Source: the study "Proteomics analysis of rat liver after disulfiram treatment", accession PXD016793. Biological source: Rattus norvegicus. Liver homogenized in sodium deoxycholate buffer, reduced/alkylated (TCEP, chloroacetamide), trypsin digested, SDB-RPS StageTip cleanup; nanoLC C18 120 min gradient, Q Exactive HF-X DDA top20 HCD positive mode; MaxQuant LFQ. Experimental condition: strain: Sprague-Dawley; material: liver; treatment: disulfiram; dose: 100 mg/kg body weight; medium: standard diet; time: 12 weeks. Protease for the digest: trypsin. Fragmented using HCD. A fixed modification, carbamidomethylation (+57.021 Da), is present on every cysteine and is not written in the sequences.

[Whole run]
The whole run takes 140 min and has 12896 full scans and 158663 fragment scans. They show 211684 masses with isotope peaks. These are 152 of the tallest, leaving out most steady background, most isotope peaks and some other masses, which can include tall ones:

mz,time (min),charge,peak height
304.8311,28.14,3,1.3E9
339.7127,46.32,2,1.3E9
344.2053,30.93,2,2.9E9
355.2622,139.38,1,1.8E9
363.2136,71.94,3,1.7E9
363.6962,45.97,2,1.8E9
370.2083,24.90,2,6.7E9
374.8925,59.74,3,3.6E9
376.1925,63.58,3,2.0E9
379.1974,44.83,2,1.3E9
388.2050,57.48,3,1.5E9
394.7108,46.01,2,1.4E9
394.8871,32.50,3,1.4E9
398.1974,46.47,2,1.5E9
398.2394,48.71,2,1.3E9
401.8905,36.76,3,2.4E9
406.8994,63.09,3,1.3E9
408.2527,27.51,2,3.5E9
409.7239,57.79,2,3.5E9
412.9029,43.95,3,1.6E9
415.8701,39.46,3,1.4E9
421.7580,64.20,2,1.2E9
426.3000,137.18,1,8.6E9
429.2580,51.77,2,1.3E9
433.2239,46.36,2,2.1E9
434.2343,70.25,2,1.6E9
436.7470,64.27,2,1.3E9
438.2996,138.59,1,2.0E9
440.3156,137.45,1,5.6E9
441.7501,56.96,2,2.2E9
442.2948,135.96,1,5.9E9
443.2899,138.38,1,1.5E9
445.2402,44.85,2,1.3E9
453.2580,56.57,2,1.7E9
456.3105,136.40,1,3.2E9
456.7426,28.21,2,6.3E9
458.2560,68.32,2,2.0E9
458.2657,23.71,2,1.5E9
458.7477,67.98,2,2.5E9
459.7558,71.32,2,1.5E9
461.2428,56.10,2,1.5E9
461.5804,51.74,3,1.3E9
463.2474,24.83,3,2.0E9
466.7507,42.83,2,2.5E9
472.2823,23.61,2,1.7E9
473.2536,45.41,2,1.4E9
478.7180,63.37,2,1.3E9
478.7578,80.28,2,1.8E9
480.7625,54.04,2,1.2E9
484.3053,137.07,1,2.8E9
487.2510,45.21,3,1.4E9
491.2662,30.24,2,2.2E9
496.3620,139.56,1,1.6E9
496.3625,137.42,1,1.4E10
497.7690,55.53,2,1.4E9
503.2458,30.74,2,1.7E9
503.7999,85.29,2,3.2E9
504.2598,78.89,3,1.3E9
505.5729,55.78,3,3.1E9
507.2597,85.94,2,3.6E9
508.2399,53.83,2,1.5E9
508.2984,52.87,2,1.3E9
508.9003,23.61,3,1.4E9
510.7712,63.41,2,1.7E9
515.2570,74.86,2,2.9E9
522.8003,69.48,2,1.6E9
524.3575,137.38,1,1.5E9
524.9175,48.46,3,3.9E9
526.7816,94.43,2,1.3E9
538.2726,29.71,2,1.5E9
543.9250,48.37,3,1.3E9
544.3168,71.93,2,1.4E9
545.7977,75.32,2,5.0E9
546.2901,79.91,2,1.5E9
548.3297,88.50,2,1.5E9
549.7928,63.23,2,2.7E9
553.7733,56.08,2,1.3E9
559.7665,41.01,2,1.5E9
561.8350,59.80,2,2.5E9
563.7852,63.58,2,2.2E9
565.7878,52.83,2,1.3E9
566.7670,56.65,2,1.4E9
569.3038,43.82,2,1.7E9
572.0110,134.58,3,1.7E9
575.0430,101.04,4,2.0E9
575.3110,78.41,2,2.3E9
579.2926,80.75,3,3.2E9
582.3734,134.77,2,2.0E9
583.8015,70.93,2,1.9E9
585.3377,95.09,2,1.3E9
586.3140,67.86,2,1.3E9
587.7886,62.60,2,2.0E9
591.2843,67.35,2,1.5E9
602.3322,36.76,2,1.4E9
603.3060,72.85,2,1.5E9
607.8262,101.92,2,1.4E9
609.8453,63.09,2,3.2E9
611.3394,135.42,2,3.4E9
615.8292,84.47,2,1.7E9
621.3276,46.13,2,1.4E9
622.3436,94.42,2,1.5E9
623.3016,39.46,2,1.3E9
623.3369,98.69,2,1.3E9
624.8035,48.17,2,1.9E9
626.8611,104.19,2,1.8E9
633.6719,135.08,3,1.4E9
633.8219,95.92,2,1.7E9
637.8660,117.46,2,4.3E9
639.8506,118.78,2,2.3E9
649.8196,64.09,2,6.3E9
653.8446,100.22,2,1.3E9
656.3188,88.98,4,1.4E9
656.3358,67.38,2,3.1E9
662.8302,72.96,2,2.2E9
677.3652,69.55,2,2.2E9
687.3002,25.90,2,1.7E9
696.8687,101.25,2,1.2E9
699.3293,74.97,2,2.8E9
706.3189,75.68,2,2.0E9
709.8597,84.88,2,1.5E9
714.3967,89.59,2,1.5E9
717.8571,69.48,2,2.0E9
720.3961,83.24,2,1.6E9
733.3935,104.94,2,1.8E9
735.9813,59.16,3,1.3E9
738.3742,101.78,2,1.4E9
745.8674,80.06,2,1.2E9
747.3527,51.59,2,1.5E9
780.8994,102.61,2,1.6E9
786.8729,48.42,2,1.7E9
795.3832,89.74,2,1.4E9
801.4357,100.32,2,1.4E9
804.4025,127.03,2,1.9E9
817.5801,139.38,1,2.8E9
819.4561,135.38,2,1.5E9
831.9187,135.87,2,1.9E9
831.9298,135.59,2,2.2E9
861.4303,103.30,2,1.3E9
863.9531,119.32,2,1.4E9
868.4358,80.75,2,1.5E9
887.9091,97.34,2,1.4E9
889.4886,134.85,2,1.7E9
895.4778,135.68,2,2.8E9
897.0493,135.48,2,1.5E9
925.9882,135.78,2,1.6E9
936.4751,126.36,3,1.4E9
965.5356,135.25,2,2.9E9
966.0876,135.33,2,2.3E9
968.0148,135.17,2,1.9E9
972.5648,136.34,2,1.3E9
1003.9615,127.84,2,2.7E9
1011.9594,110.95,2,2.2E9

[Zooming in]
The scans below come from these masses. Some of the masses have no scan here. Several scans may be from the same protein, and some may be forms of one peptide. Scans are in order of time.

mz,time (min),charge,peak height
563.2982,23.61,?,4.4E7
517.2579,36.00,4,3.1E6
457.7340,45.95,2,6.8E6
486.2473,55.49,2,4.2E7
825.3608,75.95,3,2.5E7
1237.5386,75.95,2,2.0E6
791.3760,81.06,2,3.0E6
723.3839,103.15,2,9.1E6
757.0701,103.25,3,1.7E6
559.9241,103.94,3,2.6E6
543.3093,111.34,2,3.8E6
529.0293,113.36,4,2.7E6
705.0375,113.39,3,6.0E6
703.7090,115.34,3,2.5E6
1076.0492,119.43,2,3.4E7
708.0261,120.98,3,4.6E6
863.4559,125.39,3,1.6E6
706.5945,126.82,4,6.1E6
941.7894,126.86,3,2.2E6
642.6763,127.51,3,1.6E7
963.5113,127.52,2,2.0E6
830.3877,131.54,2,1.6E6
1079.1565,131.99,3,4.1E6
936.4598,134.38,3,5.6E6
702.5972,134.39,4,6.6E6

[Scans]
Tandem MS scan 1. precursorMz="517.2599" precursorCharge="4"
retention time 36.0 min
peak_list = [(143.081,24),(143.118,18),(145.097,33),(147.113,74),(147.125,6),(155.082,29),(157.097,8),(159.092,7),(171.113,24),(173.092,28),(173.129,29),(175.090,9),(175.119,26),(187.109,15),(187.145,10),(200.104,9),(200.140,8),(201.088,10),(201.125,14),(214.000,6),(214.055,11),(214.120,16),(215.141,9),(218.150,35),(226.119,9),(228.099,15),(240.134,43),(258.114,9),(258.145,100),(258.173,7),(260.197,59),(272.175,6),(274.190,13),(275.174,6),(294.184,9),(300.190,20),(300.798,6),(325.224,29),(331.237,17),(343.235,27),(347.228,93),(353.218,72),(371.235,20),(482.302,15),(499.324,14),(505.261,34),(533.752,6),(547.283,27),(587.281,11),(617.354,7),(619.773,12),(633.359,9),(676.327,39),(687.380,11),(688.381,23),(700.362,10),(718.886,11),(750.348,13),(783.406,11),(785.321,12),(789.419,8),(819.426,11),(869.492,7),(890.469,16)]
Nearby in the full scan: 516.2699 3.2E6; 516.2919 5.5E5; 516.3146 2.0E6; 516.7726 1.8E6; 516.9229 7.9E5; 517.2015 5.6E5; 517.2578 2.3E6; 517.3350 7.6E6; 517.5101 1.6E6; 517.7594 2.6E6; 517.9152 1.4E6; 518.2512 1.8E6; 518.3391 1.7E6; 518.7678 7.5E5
Fragment ions:
ion	m/z
y1	147.113
y5	505.261
y6	633.359
y8	869.492
y13(2+)	718.886
y14(2+)	783.406
b2	173.092
b2-H2O	155.082
b3-H2O	226.119
a2	145.097
Best candidate: ATAGAEETLTHDHVKPSSSK, very likely, 90%
Source protein: Dual E2 ubiquitin-conjugating enzyme/E3 ubiquitin-protein ligase BIRC6 (Birc6, A0A0G2JZ53)

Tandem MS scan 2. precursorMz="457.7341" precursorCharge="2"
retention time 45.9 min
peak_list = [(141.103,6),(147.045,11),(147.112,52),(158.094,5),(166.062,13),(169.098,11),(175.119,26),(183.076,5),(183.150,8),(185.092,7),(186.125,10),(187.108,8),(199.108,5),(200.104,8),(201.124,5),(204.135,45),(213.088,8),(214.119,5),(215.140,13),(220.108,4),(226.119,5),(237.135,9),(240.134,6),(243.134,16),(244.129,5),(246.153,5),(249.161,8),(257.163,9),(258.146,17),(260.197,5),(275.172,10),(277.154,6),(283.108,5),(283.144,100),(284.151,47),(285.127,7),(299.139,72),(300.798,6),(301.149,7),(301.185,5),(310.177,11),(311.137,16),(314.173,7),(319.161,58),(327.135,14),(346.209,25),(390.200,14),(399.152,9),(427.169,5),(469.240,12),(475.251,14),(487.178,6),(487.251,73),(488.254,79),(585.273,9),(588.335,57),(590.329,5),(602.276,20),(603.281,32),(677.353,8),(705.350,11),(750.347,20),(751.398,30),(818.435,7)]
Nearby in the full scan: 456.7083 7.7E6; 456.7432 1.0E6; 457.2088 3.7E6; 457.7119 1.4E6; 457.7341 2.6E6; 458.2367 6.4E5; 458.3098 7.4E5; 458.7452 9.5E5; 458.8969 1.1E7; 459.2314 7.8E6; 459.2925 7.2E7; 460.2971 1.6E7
Fragment ions:
ion	m/z
y1	147.112
y2	275.172
y3	346.209
y4	475.251
y5	588.335
y6	751.398
b2	327.135
y2-H2O	257.163
y2-NH3	258.146
b6-H2O	750.347
a2	299.139
int. LEA	314.173
Best candidate: YYLEAQK, near certain, 99%
Source protein: Ethanolamine kinase 2 (Etnk2, D3ZRW8)

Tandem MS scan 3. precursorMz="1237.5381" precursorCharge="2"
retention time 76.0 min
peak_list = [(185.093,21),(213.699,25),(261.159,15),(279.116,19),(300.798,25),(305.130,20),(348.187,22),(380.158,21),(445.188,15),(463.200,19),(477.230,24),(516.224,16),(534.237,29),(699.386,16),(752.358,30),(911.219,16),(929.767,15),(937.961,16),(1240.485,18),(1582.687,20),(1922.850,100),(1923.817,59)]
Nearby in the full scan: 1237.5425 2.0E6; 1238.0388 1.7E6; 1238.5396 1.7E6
Fragment ions:
ion	m/z
y2	261.159
y3	348.187
y4	477.230
y6	752.358
y10	1240.485
y13	1582.687
b2	279.116
b4-H2O	463.200
b5-H2O	534.237
Best candidate: MFTTAPENVDKEDEDFQESNK, very likely, 90%
Source protein: Ceruloplasmin (Cp, P13635)

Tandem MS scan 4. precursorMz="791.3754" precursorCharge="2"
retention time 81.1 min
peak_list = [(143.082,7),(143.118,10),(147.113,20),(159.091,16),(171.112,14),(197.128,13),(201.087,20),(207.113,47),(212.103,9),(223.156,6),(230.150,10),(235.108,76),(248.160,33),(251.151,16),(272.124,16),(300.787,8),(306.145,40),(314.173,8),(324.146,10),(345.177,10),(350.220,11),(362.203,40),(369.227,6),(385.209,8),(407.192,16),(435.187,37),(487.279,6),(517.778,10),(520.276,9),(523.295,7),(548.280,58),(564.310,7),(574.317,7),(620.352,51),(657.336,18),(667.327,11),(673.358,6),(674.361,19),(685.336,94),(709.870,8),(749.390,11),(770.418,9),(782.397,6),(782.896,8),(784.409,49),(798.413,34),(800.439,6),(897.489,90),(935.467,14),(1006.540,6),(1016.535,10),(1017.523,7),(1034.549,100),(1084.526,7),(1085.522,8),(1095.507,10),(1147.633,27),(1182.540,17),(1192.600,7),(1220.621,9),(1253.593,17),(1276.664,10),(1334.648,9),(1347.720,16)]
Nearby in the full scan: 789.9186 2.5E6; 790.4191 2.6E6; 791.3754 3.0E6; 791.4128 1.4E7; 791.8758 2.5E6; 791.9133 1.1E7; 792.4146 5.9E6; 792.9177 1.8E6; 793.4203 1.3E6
Fragment ions:
ion	m/z
y3	369.227
y5	523.295
y6	620.352
y7	749.390
y8	935.467
y9	1095.507
y10	1182.540
y11	1253.593
b2	171.112
a2	143.118
imm. W	159.091
Best candidate: AVASASCWEPPGPPR, very likely, 90%
Source protein: Ethanolamine kinase 2 (Etnk2, D3ZRW8)

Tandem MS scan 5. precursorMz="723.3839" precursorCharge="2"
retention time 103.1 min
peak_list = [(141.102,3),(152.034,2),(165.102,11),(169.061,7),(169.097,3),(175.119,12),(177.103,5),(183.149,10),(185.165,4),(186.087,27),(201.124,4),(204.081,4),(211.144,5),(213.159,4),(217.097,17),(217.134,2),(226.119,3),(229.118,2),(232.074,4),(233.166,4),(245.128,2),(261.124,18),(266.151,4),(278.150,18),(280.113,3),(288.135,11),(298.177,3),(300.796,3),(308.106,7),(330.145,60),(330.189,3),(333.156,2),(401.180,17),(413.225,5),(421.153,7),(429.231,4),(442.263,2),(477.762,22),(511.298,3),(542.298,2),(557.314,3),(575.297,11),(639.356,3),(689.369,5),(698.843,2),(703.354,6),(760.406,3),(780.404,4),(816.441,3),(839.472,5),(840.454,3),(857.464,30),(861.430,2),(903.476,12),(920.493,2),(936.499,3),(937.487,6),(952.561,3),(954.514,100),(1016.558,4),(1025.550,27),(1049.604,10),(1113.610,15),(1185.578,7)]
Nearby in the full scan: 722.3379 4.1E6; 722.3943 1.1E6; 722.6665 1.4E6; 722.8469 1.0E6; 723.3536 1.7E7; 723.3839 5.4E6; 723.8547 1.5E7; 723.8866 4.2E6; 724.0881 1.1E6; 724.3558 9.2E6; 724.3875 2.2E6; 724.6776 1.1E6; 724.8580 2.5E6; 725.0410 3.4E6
Fragment ions:
ion	m/z
y1	175.119
y5	575.297
y6	703.354
y7	816.441
y8	903.476
y9	1016.558
y10	1113.610
y10(2+)	557.314
b2	186.087
b3	333.156
y5-CH4SO	511.298
y6-CH4SO	639.356
y8-CH4SO	839.472
y9-CH4SO	952.561
y10-CH4SO	1049.604
b2-NH3	169.061
Best candidate: GQFPLSIQPM[Oxidation]GVR, near certain, 99%
Source protein: Ceruloplasmin (Cp, P13635)

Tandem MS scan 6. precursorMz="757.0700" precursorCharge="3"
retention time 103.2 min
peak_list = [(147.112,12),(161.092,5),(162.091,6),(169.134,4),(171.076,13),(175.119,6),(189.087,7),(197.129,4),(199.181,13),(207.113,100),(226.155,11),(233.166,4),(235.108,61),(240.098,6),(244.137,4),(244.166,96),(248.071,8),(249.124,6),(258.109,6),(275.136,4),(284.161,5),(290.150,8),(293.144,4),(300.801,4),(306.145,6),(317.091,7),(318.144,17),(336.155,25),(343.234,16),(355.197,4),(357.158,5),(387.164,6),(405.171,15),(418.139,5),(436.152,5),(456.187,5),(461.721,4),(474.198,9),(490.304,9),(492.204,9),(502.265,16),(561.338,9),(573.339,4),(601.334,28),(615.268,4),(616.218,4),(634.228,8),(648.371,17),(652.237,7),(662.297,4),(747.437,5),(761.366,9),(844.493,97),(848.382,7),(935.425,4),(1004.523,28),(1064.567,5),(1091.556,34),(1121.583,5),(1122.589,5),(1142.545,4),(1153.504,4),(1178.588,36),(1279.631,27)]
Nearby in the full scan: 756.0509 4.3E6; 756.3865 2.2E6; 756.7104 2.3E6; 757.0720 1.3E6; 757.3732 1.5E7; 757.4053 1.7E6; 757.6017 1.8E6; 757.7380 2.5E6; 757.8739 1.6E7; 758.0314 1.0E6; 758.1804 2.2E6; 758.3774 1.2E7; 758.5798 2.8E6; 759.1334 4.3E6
Fragment ions:
ion	m/z
y1	147.112
y10	1064.567
y11	1121.583
b5	615.268
b8(2+)	461.721
b19(2+)	1004.523
b4-NH3(2+)	235.108
b7-NH3	848.382
y11 M+1	1122.589
Best candidate: RAEEEHLGILGPLIHADVGDK, very likely, 90%
Source protein: a variant or close relative of Ceruloplasmin (Cp, P13635)

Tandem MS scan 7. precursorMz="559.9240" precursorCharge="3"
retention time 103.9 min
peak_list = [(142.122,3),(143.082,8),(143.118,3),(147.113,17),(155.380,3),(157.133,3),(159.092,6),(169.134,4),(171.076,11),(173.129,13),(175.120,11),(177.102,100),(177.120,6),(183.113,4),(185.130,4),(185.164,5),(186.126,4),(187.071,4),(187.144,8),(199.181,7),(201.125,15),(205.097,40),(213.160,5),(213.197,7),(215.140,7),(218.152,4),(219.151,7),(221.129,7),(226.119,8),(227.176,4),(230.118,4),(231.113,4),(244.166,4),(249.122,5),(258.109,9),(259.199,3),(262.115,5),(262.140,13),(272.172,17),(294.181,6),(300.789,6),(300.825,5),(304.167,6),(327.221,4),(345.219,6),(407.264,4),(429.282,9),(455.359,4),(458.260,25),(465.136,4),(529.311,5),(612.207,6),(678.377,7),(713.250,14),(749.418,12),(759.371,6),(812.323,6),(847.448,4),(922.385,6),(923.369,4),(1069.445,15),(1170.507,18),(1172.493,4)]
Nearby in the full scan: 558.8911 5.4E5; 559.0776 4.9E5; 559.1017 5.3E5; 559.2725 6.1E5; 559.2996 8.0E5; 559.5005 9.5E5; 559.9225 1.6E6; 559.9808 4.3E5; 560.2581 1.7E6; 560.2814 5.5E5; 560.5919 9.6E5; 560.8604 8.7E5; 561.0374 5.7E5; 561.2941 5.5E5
Fragment ions: no assignments
Best candidate: none found

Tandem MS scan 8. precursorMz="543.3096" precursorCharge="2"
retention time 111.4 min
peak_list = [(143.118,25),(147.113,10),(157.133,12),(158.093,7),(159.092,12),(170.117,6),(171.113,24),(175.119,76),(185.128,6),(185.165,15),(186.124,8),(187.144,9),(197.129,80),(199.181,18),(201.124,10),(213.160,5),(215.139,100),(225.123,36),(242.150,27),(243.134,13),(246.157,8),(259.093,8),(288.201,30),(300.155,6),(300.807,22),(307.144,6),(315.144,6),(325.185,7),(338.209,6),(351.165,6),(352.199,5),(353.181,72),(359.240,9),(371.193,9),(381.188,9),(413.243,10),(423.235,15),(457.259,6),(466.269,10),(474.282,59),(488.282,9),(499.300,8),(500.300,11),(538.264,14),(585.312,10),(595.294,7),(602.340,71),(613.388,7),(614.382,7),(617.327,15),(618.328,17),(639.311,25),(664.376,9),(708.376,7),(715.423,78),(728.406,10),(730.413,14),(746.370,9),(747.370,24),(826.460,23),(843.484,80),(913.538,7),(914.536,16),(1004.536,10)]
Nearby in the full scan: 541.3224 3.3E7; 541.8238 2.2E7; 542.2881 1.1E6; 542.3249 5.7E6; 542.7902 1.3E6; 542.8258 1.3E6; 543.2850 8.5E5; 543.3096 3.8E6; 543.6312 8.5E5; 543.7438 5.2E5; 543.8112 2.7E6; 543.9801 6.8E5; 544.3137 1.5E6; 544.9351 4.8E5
Fragment ions:
ion	m/z
y1	175.119
y2	288.201
y3	474.282
y4	602.340
y5	715.423
y6	843.484
b2	243.134
b3	371.193
y1-NH3	158.093
y3-NH3	457.259
y4-NH3	585.312
y6-NH3	826.460
b2-H2O	225.123
b3-H2O	353.181
b4-H2O	466.269
a2	215.139
int. IQ	242.150
int. QW	315.144
imm. W	159.092
Best candidate: EIQLQWLR, very likely, 95%
Source protein: Ethanolamine kinase 2 (Etnk2, D3ZRW8)

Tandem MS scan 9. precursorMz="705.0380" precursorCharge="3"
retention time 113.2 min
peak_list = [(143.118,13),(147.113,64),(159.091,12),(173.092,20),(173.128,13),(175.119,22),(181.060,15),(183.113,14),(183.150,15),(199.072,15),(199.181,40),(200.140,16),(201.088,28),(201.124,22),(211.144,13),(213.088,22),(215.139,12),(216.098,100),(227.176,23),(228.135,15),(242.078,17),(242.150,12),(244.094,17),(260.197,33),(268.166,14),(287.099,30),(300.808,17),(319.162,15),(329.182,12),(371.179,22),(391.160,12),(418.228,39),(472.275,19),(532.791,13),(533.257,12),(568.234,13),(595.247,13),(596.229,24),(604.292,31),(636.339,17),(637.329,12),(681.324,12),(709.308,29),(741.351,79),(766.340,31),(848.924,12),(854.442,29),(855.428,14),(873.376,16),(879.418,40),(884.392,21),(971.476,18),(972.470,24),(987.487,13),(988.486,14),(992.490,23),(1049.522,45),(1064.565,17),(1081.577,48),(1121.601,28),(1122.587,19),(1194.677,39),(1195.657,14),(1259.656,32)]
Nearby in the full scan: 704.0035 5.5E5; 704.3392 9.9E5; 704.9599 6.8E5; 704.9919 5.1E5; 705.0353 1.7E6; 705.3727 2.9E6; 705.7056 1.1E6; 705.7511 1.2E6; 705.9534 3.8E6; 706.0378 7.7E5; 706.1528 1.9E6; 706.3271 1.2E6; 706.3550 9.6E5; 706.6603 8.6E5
Against scan 6, the neutral mass is about 156.10 Da lighter. Recurring here: that scan's y1, y10 and y11.
Fragment ions:
ion	m/z
y1	147.113
y3	319.162
y4	418.228
y5	533.257
y6	604.292
y7	741.351
y7(2+)	371.179
y8	854.442
y10	1064.565
y10(2+)	532.791
y11	1121.601
b2	201.088
b5	596.229
b6	709.308
b7	766.340
b8	879.418
b9	992.490
b10	1049.522
b12	1259.656
a2	173.092
a5	568.234
int. PL-CO	183.150
int. IL-CO	199.181
int. PL	211.144
int. IL	227.176
int. LGP	268.166
Best candidate: AEEEHLGILGPLIHADVGDK, near certain, 99%
Source protein: a variant or close relative of Ceruloplasmin (Cp, P13635)

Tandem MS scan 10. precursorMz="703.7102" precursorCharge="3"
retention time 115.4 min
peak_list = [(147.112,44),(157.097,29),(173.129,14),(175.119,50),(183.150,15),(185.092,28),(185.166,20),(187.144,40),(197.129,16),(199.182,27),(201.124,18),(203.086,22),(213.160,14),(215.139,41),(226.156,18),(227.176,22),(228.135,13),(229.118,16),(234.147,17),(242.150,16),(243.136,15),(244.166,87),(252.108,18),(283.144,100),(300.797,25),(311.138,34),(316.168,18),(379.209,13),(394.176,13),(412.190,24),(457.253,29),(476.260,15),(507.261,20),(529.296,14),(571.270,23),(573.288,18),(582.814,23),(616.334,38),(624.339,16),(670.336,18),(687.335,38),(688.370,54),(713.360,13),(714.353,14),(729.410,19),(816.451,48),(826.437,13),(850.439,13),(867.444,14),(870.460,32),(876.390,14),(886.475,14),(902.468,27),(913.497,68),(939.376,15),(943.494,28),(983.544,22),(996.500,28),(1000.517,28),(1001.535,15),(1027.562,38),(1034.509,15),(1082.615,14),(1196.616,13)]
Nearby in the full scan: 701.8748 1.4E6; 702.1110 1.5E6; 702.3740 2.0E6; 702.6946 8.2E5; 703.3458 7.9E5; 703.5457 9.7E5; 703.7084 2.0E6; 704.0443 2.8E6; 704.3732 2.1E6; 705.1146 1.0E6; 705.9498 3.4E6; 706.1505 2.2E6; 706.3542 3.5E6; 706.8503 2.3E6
Fragment ions:
ion	m/z
y1	147.112
y2	244.166
y5	529.296
y6	616.334
y7	729.410
y8	816.451
y9	913.497
y9(2+)	457.253
y10	1000.517
b2	311.138
b3	412.190
b5	624.339
b8	996.500
b10	1196.616
b15(2+)	826.437
y2-H2O	226.156
y13-H2O(2+)	670.336
b3-H2O	394.176
b4-H2O	507.261
b7-NH3	850.439
a2	283.144
int. SP-CO	157.097
int. IS-CO	173.129
int. SP	185.092
int. LV-CO	185.166
int. TL-CO	187.144
int. VP	197.129
int. IS	201.124
int. LV	213.160
int. TL	215.139
int. EI	243.136
int. PSLSAD	571.270
Best candidate: YFTLVKDEISPSLSADVPK, near certain, 99%
Source protein: Ethanolamine kinase 2 (Etnk2, D3ZRW8)

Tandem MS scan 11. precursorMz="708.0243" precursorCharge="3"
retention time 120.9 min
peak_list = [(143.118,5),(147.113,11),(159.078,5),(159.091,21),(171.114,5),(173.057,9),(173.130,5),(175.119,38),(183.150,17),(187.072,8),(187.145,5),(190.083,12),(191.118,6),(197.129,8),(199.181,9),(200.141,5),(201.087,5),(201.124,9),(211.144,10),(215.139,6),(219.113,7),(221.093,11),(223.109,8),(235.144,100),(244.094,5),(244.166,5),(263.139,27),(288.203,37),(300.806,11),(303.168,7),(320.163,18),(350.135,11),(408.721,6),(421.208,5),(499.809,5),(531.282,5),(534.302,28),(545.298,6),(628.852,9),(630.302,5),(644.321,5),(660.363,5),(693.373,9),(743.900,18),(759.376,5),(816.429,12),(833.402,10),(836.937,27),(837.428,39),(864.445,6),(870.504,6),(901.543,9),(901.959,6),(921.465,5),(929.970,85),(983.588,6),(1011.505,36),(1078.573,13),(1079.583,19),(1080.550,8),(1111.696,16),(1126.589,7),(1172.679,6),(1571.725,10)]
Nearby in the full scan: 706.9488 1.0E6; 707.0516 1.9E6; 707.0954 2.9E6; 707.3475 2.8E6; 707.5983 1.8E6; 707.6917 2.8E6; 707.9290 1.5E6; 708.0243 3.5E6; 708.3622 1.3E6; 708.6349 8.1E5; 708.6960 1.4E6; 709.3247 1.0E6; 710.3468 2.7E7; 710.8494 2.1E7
Fragment ions:
ion	m/z
y1	175.119
y2	288.203
y6	816.429
y6(2+)	408.721
y10(2+)	628.852
y11(2+)	693.373
y12(2+)	743.900
y13(2+)	836.937
y15(2+)	929.970
y16(2+)	1011.505
b2	263.139
b3	320.163
y9-NH3	1126.589
a2	235.144
int. GE-CO	159.078
int. GE	187.072
int. YG	221.093
int. EN	244.094
int. YGE	350.135
imm. W	159.091
Best candidate: VYGEWTELLVDRENEIR via the M+1 peak, near certain, 99%
Source protein: Ethanolamine kinase 2 (Etnk2, D3ZRW8)

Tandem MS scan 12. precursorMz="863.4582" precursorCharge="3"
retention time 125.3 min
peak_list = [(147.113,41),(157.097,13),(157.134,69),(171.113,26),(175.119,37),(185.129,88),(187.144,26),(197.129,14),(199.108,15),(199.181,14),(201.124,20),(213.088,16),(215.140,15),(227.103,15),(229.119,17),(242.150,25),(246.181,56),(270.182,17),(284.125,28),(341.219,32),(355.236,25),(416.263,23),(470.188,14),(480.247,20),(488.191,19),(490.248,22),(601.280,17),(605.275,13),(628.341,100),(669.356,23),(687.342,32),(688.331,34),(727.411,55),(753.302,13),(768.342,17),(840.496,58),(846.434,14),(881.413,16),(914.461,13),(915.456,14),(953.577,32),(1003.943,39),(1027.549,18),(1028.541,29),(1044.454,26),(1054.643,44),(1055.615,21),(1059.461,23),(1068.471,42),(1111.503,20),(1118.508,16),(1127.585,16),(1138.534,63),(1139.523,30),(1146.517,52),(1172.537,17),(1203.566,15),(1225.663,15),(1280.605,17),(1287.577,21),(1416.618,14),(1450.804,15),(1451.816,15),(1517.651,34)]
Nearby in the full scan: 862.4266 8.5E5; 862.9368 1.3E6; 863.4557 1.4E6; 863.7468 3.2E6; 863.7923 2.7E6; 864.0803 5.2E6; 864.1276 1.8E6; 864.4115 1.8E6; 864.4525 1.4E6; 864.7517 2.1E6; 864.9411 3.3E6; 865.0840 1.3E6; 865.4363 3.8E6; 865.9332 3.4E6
Fragment ions:
ion	m/z
y1	175.119
y3	416.263
y5	628.341
y6	727.411
y7	840.496
y8	953.577
b5(2+)	242.150
b7	669.356
b11	1138.534
int. PDA	284.125
int. PDQE	470.188
Best candidate: TGVKPDAPDQEPEGLTLLVPDIQR, very likely, 90%
Source protein: Dual E2 ubiquitin-conjugating enzyme/E3 ubiquitin-protein ligase BIRC6 (Birc6, A0A0G2JZ53)
Looks chimeric with: LAIGVEGGFDLTEDKFEYDEDVK [z=3] - y1 147.113, b2 185.129, y2 246.181, b4 355.236, y4 490.248, y5 605.275, y6 768.342, y8 1044.454, y10 1287.577, y11 1416.618

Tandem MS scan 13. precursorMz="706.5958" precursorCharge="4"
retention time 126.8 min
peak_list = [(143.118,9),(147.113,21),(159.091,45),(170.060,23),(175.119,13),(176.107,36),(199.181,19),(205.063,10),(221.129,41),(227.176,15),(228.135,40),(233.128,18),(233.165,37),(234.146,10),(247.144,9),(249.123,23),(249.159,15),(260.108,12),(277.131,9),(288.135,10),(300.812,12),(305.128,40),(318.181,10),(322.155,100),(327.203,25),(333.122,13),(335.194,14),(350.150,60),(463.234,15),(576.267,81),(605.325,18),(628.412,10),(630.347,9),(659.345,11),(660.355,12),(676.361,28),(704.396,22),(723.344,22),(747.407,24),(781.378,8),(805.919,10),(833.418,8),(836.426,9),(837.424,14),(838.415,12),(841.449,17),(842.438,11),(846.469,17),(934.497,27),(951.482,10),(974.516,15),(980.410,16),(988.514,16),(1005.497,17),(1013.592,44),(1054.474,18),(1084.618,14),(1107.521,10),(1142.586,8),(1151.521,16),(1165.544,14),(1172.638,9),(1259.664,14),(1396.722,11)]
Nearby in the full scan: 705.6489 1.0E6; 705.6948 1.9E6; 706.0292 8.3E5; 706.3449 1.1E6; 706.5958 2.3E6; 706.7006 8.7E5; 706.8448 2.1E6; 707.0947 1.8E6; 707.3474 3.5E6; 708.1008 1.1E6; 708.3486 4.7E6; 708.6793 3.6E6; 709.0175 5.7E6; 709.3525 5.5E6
Fragment ions:
ion	m/z
y1	147.113
y2	234.146
y3	335.194
y7	704.396
y8	841.449
y9	988.514
y11	1172.638
y12	1259.664
y12(2+)	630.347
y13	1396.722
y15(2+)	805.919
y19(2+)	1005.497
y21(2+)	1107.521
b2	350.150
b3	463.234
a2	322.155
int. LFG	318.181
imm. W	159.091
Best candidate: WYLFGM[Oxidation]GNEVDVHSALFHGQALTSK, near certain, 99%
Source protein: a variant or close relative of Ceruloplasmin (Cp, P13635)

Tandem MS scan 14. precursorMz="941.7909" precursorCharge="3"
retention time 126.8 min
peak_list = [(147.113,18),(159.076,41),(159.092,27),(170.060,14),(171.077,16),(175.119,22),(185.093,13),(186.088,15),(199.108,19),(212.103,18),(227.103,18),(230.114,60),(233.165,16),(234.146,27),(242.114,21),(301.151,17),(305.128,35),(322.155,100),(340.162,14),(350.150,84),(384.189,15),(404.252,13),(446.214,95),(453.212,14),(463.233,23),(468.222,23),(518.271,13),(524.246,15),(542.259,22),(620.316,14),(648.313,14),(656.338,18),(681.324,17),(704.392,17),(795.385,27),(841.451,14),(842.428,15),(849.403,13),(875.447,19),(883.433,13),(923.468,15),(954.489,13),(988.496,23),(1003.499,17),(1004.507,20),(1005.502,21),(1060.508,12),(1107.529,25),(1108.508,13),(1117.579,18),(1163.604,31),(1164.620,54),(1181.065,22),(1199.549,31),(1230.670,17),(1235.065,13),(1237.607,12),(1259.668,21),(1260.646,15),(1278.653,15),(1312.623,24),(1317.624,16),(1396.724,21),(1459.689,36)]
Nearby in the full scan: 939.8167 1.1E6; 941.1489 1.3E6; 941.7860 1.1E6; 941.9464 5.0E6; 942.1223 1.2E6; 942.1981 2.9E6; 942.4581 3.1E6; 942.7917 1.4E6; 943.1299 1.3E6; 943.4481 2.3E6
Same neutral mass as scan 13, at another charge and at about the same time. Shared peaks include that scan's y1, y2, y7, y8, y12, y13, y19(2+) and y21(2+).
Fragment ions:
ion	m/z
y1	147.113
y2	234.146
y7	704.392
y8	841.451
y12	1259.668
y13	1396.724
y19(2+)	1005.502
y21(2+)	1107.529
y22(2+)	1181.065
y23(2+)	1237.607
b2	350.150
b3	463.233
a2	322.155
imm. W	159.092
Best candidate: WYLFGM[Oxidation]GNEVDVHSALFHGQALTSK, very likely, 90%
Source protein: a variant or close relative of Ceruloplasmin (Cp, P13635)

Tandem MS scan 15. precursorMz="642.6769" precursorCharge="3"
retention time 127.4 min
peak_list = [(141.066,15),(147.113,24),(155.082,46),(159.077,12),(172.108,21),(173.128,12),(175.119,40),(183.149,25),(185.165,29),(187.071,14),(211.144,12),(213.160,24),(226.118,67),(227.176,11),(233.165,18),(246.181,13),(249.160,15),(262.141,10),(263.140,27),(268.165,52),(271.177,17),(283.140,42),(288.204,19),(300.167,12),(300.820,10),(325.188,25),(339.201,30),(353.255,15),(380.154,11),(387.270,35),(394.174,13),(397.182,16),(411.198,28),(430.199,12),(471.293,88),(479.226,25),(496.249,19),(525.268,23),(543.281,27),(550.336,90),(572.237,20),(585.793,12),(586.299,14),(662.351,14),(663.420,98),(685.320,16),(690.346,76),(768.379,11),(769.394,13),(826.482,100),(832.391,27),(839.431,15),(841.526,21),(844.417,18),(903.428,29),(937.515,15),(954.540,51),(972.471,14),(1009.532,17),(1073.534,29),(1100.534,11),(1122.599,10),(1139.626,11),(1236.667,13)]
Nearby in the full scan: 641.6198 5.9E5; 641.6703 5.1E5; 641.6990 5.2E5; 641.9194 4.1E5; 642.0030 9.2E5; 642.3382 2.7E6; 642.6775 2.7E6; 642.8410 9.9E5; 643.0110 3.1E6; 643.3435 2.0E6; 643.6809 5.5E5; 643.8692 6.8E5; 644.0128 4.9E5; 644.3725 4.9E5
Fragment ions:
ion	m/z
y1	175.119
y2	288.204
y3	387.270
y4	550.336
y5	663.420
y6	826.482
y7	954.540
y9	1139.626
y10	1236.667
b2	187.071
b4	430.199
b5	543.281
b6	690.346
b8	844.417
b9	972.471
b10	1100.534
y2-NH3	271.177
y7-NH3	937.515
y9-NH3	1122.599
b5-H2O	525.268
b5-H2O(2+)	263.140
b7-H2O	769.394
a2	159.077
a6	662.351
int. PG	155.082
int. VL-CO	185.165
int. VL	213.160
int. PGQ	283.140
int. PGQQ	411.198
Best candidate: ADDKLFPGQQYLYVLR, near certain, 99%
Source protein: Ceruloplasmin (Cp, P13635)

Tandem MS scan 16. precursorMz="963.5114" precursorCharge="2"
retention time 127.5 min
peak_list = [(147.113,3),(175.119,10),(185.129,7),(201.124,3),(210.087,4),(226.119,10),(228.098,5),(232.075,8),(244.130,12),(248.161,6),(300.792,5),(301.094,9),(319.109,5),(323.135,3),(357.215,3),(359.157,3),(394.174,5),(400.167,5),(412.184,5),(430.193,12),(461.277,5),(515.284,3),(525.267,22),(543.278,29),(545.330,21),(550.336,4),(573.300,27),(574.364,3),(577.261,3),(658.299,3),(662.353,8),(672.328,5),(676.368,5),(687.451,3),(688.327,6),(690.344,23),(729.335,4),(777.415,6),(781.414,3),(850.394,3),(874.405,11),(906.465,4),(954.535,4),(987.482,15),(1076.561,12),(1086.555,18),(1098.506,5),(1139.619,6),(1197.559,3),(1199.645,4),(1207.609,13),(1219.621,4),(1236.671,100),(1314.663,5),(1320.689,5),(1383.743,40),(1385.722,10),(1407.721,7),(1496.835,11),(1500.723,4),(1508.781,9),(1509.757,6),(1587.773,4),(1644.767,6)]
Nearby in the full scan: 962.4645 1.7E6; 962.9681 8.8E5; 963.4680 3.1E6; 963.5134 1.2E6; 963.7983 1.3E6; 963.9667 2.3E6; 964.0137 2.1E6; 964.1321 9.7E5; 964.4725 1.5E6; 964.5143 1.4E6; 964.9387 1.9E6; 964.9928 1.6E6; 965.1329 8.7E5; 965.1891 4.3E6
The same neutral mass as scan 15, at another charge and at about the same time. The peaks in common include scan 15's b4, b5, b6, y1, y4, y7, y9 and y10.
Fragment ions:
ion	m/z
y1	175.119
y4	550.336
y7	954.535
y9	1139.619
y10	1236.671
y11	1383.743
y12	1496.835
b4	430.193
b5	543.278
b6	690.344
b4-H2O	412.184
b5-H2O	525.267
b6-H2O	672.328
a5	515.284
a6	662.353
int. DK	244.130
int. DKL	357.215
int. DDK	359.157
Best candidate: ADDKLFPGQQYLYVLR, very likely, 90%
Source protein: Ceruloplasmin (Cp, P13635)
Looks chimeric with: IAVGSDADIVIWDPEATR [z=2] - b2 185.129, y5 573.300, y6 688.327, y7 874.405, y9 1086.555, y10 1199.645, y11 1314.663, y13 1500.723, y14 1587.773

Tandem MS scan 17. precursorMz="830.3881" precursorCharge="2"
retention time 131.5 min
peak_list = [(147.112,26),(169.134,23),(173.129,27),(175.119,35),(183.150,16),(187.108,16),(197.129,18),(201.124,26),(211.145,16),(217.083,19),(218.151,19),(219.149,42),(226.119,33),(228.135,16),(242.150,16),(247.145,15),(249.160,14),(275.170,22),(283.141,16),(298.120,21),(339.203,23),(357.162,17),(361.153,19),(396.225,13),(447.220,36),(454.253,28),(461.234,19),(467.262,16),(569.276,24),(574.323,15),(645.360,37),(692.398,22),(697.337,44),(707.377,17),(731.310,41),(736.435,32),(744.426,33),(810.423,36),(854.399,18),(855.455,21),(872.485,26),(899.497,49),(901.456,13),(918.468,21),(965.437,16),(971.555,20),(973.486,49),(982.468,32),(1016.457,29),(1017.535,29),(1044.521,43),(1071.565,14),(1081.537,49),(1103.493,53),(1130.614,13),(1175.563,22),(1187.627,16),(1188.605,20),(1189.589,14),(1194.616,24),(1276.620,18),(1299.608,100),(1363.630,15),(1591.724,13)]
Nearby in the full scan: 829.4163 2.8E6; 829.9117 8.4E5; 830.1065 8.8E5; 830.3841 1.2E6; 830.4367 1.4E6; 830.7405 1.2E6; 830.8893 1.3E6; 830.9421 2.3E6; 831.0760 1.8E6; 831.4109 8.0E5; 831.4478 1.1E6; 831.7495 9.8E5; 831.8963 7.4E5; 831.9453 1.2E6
Fragment ions:
ion	m/z
y1	175.119
y6	731.310
y8	1016.457
y9	1103.493
y11	1299.608
b2	201.124
b3	361.153
a2	173.129
int. CPV	357.162
Best candidate: SLCPVSWVSAWD[Dehydrated]DR, long shot, 15%; or SLCPVSWVSAWDD[Dehydrated]R, long shot, 15%; or SLCPVSWVS[Dehydrated]AWDDR, long shot, 5%
The peaks do not settle the modification site.
Source protein: Cytochrome c oxidase subunit 6B1 (Cox6b1, A6JA04), if the peptide is right

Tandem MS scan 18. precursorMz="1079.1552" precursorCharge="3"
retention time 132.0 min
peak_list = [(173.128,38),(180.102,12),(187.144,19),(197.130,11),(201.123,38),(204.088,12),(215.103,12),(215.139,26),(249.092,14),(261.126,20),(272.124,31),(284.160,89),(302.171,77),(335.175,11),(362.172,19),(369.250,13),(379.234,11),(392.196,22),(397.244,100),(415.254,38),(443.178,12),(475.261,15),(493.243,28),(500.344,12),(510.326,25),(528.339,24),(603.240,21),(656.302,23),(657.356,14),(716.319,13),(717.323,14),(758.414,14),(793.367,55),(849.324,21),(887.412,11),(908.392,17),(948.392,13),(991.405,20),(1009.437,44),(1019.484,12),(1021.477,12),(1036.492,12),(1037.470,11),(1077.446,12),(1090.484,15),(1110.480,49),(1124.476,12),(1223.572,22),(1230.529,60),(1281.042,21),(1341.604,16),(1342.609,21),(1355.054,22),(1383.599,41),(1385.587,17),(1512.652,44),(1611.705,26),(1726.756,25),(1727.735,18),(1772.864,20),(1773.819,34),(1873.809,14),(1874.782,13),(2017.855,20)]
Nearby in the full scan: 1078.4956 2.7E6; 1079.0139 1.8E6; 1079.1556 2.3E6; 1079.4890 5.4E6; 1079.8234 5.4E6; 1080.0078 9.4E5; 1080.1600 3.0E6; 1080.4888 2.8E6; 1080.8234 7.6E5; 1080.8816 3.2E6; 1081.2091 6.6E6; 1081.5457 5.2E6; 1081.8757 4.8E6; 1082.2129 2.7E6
Fragment ions:
ion	m/z
y3	335.175
y4	392.196
y5	493.243
y6	656.302
y7	793.367
y8	908.392
y9	1009.437
y10	1110.480
y11	1223.572
y12	1383.599
y13	1512.652
y14	1611.705
y15	1726.756
y16	1873.809
y18	2017.855
y20(2+)	1124.476
y22(2+)	1230.529
y23(2+)	1281.042
b2	201.123
b3	302.171
b4	415.254
b5	528.339
y2-NH3	261.126
b3-H2O	284.160
b4-H2O	397.244
b5-H2O	510.326
b6-H2O	657.356
b7-H2O	758.414
a2	173.128
a5	500.344
int. LT-CO	187.144
int. LT-H2O	197.130
int. DV	215.103
int. LT	215.139
int. M[Oxidation]T	249.092
int. LM[Oxidation]T	362.172
int. PDTE	443.178
int. TLLM[Oxidation]	475.261
Best candidate: SLTLLM[Oxidation]TPDTEGSFDVECLTTDHYTGGMK, near certain, 99%
Source protein: Ceruloplasmin (Cp, P13635)

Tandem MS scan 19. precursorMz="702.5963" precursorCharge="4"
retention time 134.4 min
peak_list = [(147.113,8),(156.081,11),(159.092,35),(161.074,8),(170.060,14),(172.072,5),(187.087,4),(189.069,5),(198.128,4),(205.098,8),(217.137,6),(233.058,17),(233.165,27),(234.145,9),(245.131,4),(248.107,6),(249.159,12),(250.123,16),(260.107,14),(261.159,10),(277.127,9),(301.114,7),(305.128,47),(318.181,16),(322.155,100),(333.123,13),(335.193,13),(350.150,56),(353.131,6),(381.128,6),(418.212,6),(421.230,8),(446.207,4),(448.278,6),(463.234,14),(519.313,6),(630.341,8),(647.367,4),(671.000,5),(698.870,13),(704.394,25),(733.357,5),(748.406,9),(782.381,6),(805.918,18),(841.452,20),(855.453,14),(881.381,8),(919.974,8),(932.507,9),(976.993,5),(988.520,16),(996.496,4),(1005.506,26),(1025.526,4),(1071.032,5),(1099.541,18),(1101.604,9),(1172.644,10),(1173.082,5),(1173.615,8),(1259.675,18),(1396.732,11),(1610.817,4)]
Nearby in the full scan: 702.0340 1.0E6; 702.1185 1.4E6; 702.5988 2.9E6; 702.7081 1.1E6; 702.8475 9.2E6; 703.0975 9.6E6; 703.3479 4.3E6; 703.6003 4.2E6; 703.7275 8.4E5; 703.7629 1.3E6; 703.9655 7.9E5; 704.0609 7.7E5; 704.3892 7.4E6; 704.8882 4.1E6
Compared with scan 14, this peptide measures about 15.99 Da lighter. Shared peaks include scan 14's b3, y1, y2, y7, y8, y12, y13 and y19(2+). Shifted by that mass, divided by the ion's charge: that scan's y21(2+) to 1099.541.
Fragment ions:
ion	m/z
y1	147.113
y2	234.145
y3	335.193
y4	448.278
y5	519.313
y6	647.367
y7	704.394
y8	841.452
y8(2+)	421.230
y9	988.520
y10	1101.604
y11	1172.644
y12	1259.675
y12(2+)	630.341
y13	1396.732
y13(2+)	698.870
y14(2+)	748.406
y15	1610.817
y15(2+)	805.918
y16(2+)	855.453
y17(2+)	919.974
y18(2+)	976.993
y19(2+)	1005.506
y20(2+)	1071.032
y21(2+)	1099.541
y21(3+)	733.357
y22(3+)	782.381
b2	350.150
b3	463.234
y19-H2O(2+)	996.496
a2	322.155
int. GM-CO	161.074
int. GN	172.072
int. GM	189.069
int. FG	205.098
int. LF-CO	233.165
int. LF	261.159
int. GNE	301.114
int. LFG	318.181
imm. W	159.092
Best candidate: WYLFGMGNEVDVHSALFHGQALTSK, near certain, 99%
Source protein: a variant or close relative of Ceruloplasmin (Cp, P13635)

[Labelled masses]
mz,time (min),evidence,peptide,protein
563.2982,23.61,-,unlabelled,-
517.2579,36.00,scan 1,ATAGAEETLTHDHVKPSSSK,Birc6
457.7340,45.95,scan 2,YYLEAQK,Etnk2
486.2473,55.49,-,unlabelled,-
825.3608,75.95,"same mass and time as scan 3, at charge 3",MFTTAPENVDKEDEDFQESNK,Cp
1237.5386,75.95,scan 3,MFTTAPENVDKEDEDFQESNK,Cp
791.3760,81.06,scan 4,AVASASCWEPPGPPR,Etnk2
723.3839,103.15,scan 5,GQFPLSIQPM[Oxidation]GVR,Cp
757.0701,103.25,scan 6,RAEEEHLGILGPLIHADVGDK,a variant or close relative of Cp
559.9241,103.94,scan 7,unlabelled,-
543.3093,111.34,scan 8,EIQLQWLR,Etnk2
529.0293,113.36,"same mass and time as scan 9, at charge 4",AEEEHLGILGPLIHADVGDK,a variant or close relative of Cp
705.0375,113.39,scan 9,AEEEHLGILGPLIHADVGDK,a variant or close relative of Cp
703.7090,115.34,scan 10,YFTLVKDEISPSLSADVPK,Etnk2
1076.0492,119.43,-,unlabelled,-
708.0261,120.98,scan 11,VYGEWTELLVDRENEIR via the M+1 peak,Etnk2
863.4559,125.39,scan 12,TGVKPDAPDQEPEGLTLLVPDIQR,Birc6
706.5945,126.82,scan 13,WYLFGM[Oxidation]GNEVDVHSALFHGQALTSK,a variant or close relative of Cp
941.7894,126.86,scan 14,WYLFGM[Oxidation]GNEVDVHSALFHGQALTSK,a variant or close relative of Cp
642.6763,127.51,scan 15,ADDKLFPGQQYLYVLR,Cp
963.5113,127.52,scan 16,ADDKLFPGQQYLYVLR,Cp
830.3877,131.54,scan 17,SLCPVSWVSAWD[Dehydrated]DR (only a guess),"Cox6b1, if the peptide is right"
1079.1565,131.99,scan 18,SLTLLM[Oxidation]TPDTEGSFDVECLTTDHYTGGMK,Cp
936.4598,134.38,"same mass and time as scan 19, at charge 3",WYLFGMGNEVDVHSALFHGQALTSK,a variant or close relative of Cp
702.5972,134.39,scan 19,WYLFGMGNEVDVHSALFHGQALTSK,a variant or close relative of Cp

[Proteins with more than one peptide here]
- Scans 1 and 12: 2 peptides of Dual E2 ubiquitin-conjugating enzyme/E3 ubiquitin-protein ligase BIRC6 (Birc6, A0A0G2JZ53). These scans cover residues 4552-4575 and 4922-4941 of its 4949 residues.
- Scans 2, 4, 8, 10 and 11: 5 peptides of Ethanolamine kinase 2 (Etnk2, D3ZRW8). These scans cover residues 33-47, 112-128, 202-220 and 302-316 of its 385 residues.
- Scans 3, 5, 6, 9, 13, 14, 15, 16, 18 and 19: 7 peptides of Ceruloplasmin (Cp, P13635) or of its close relatives.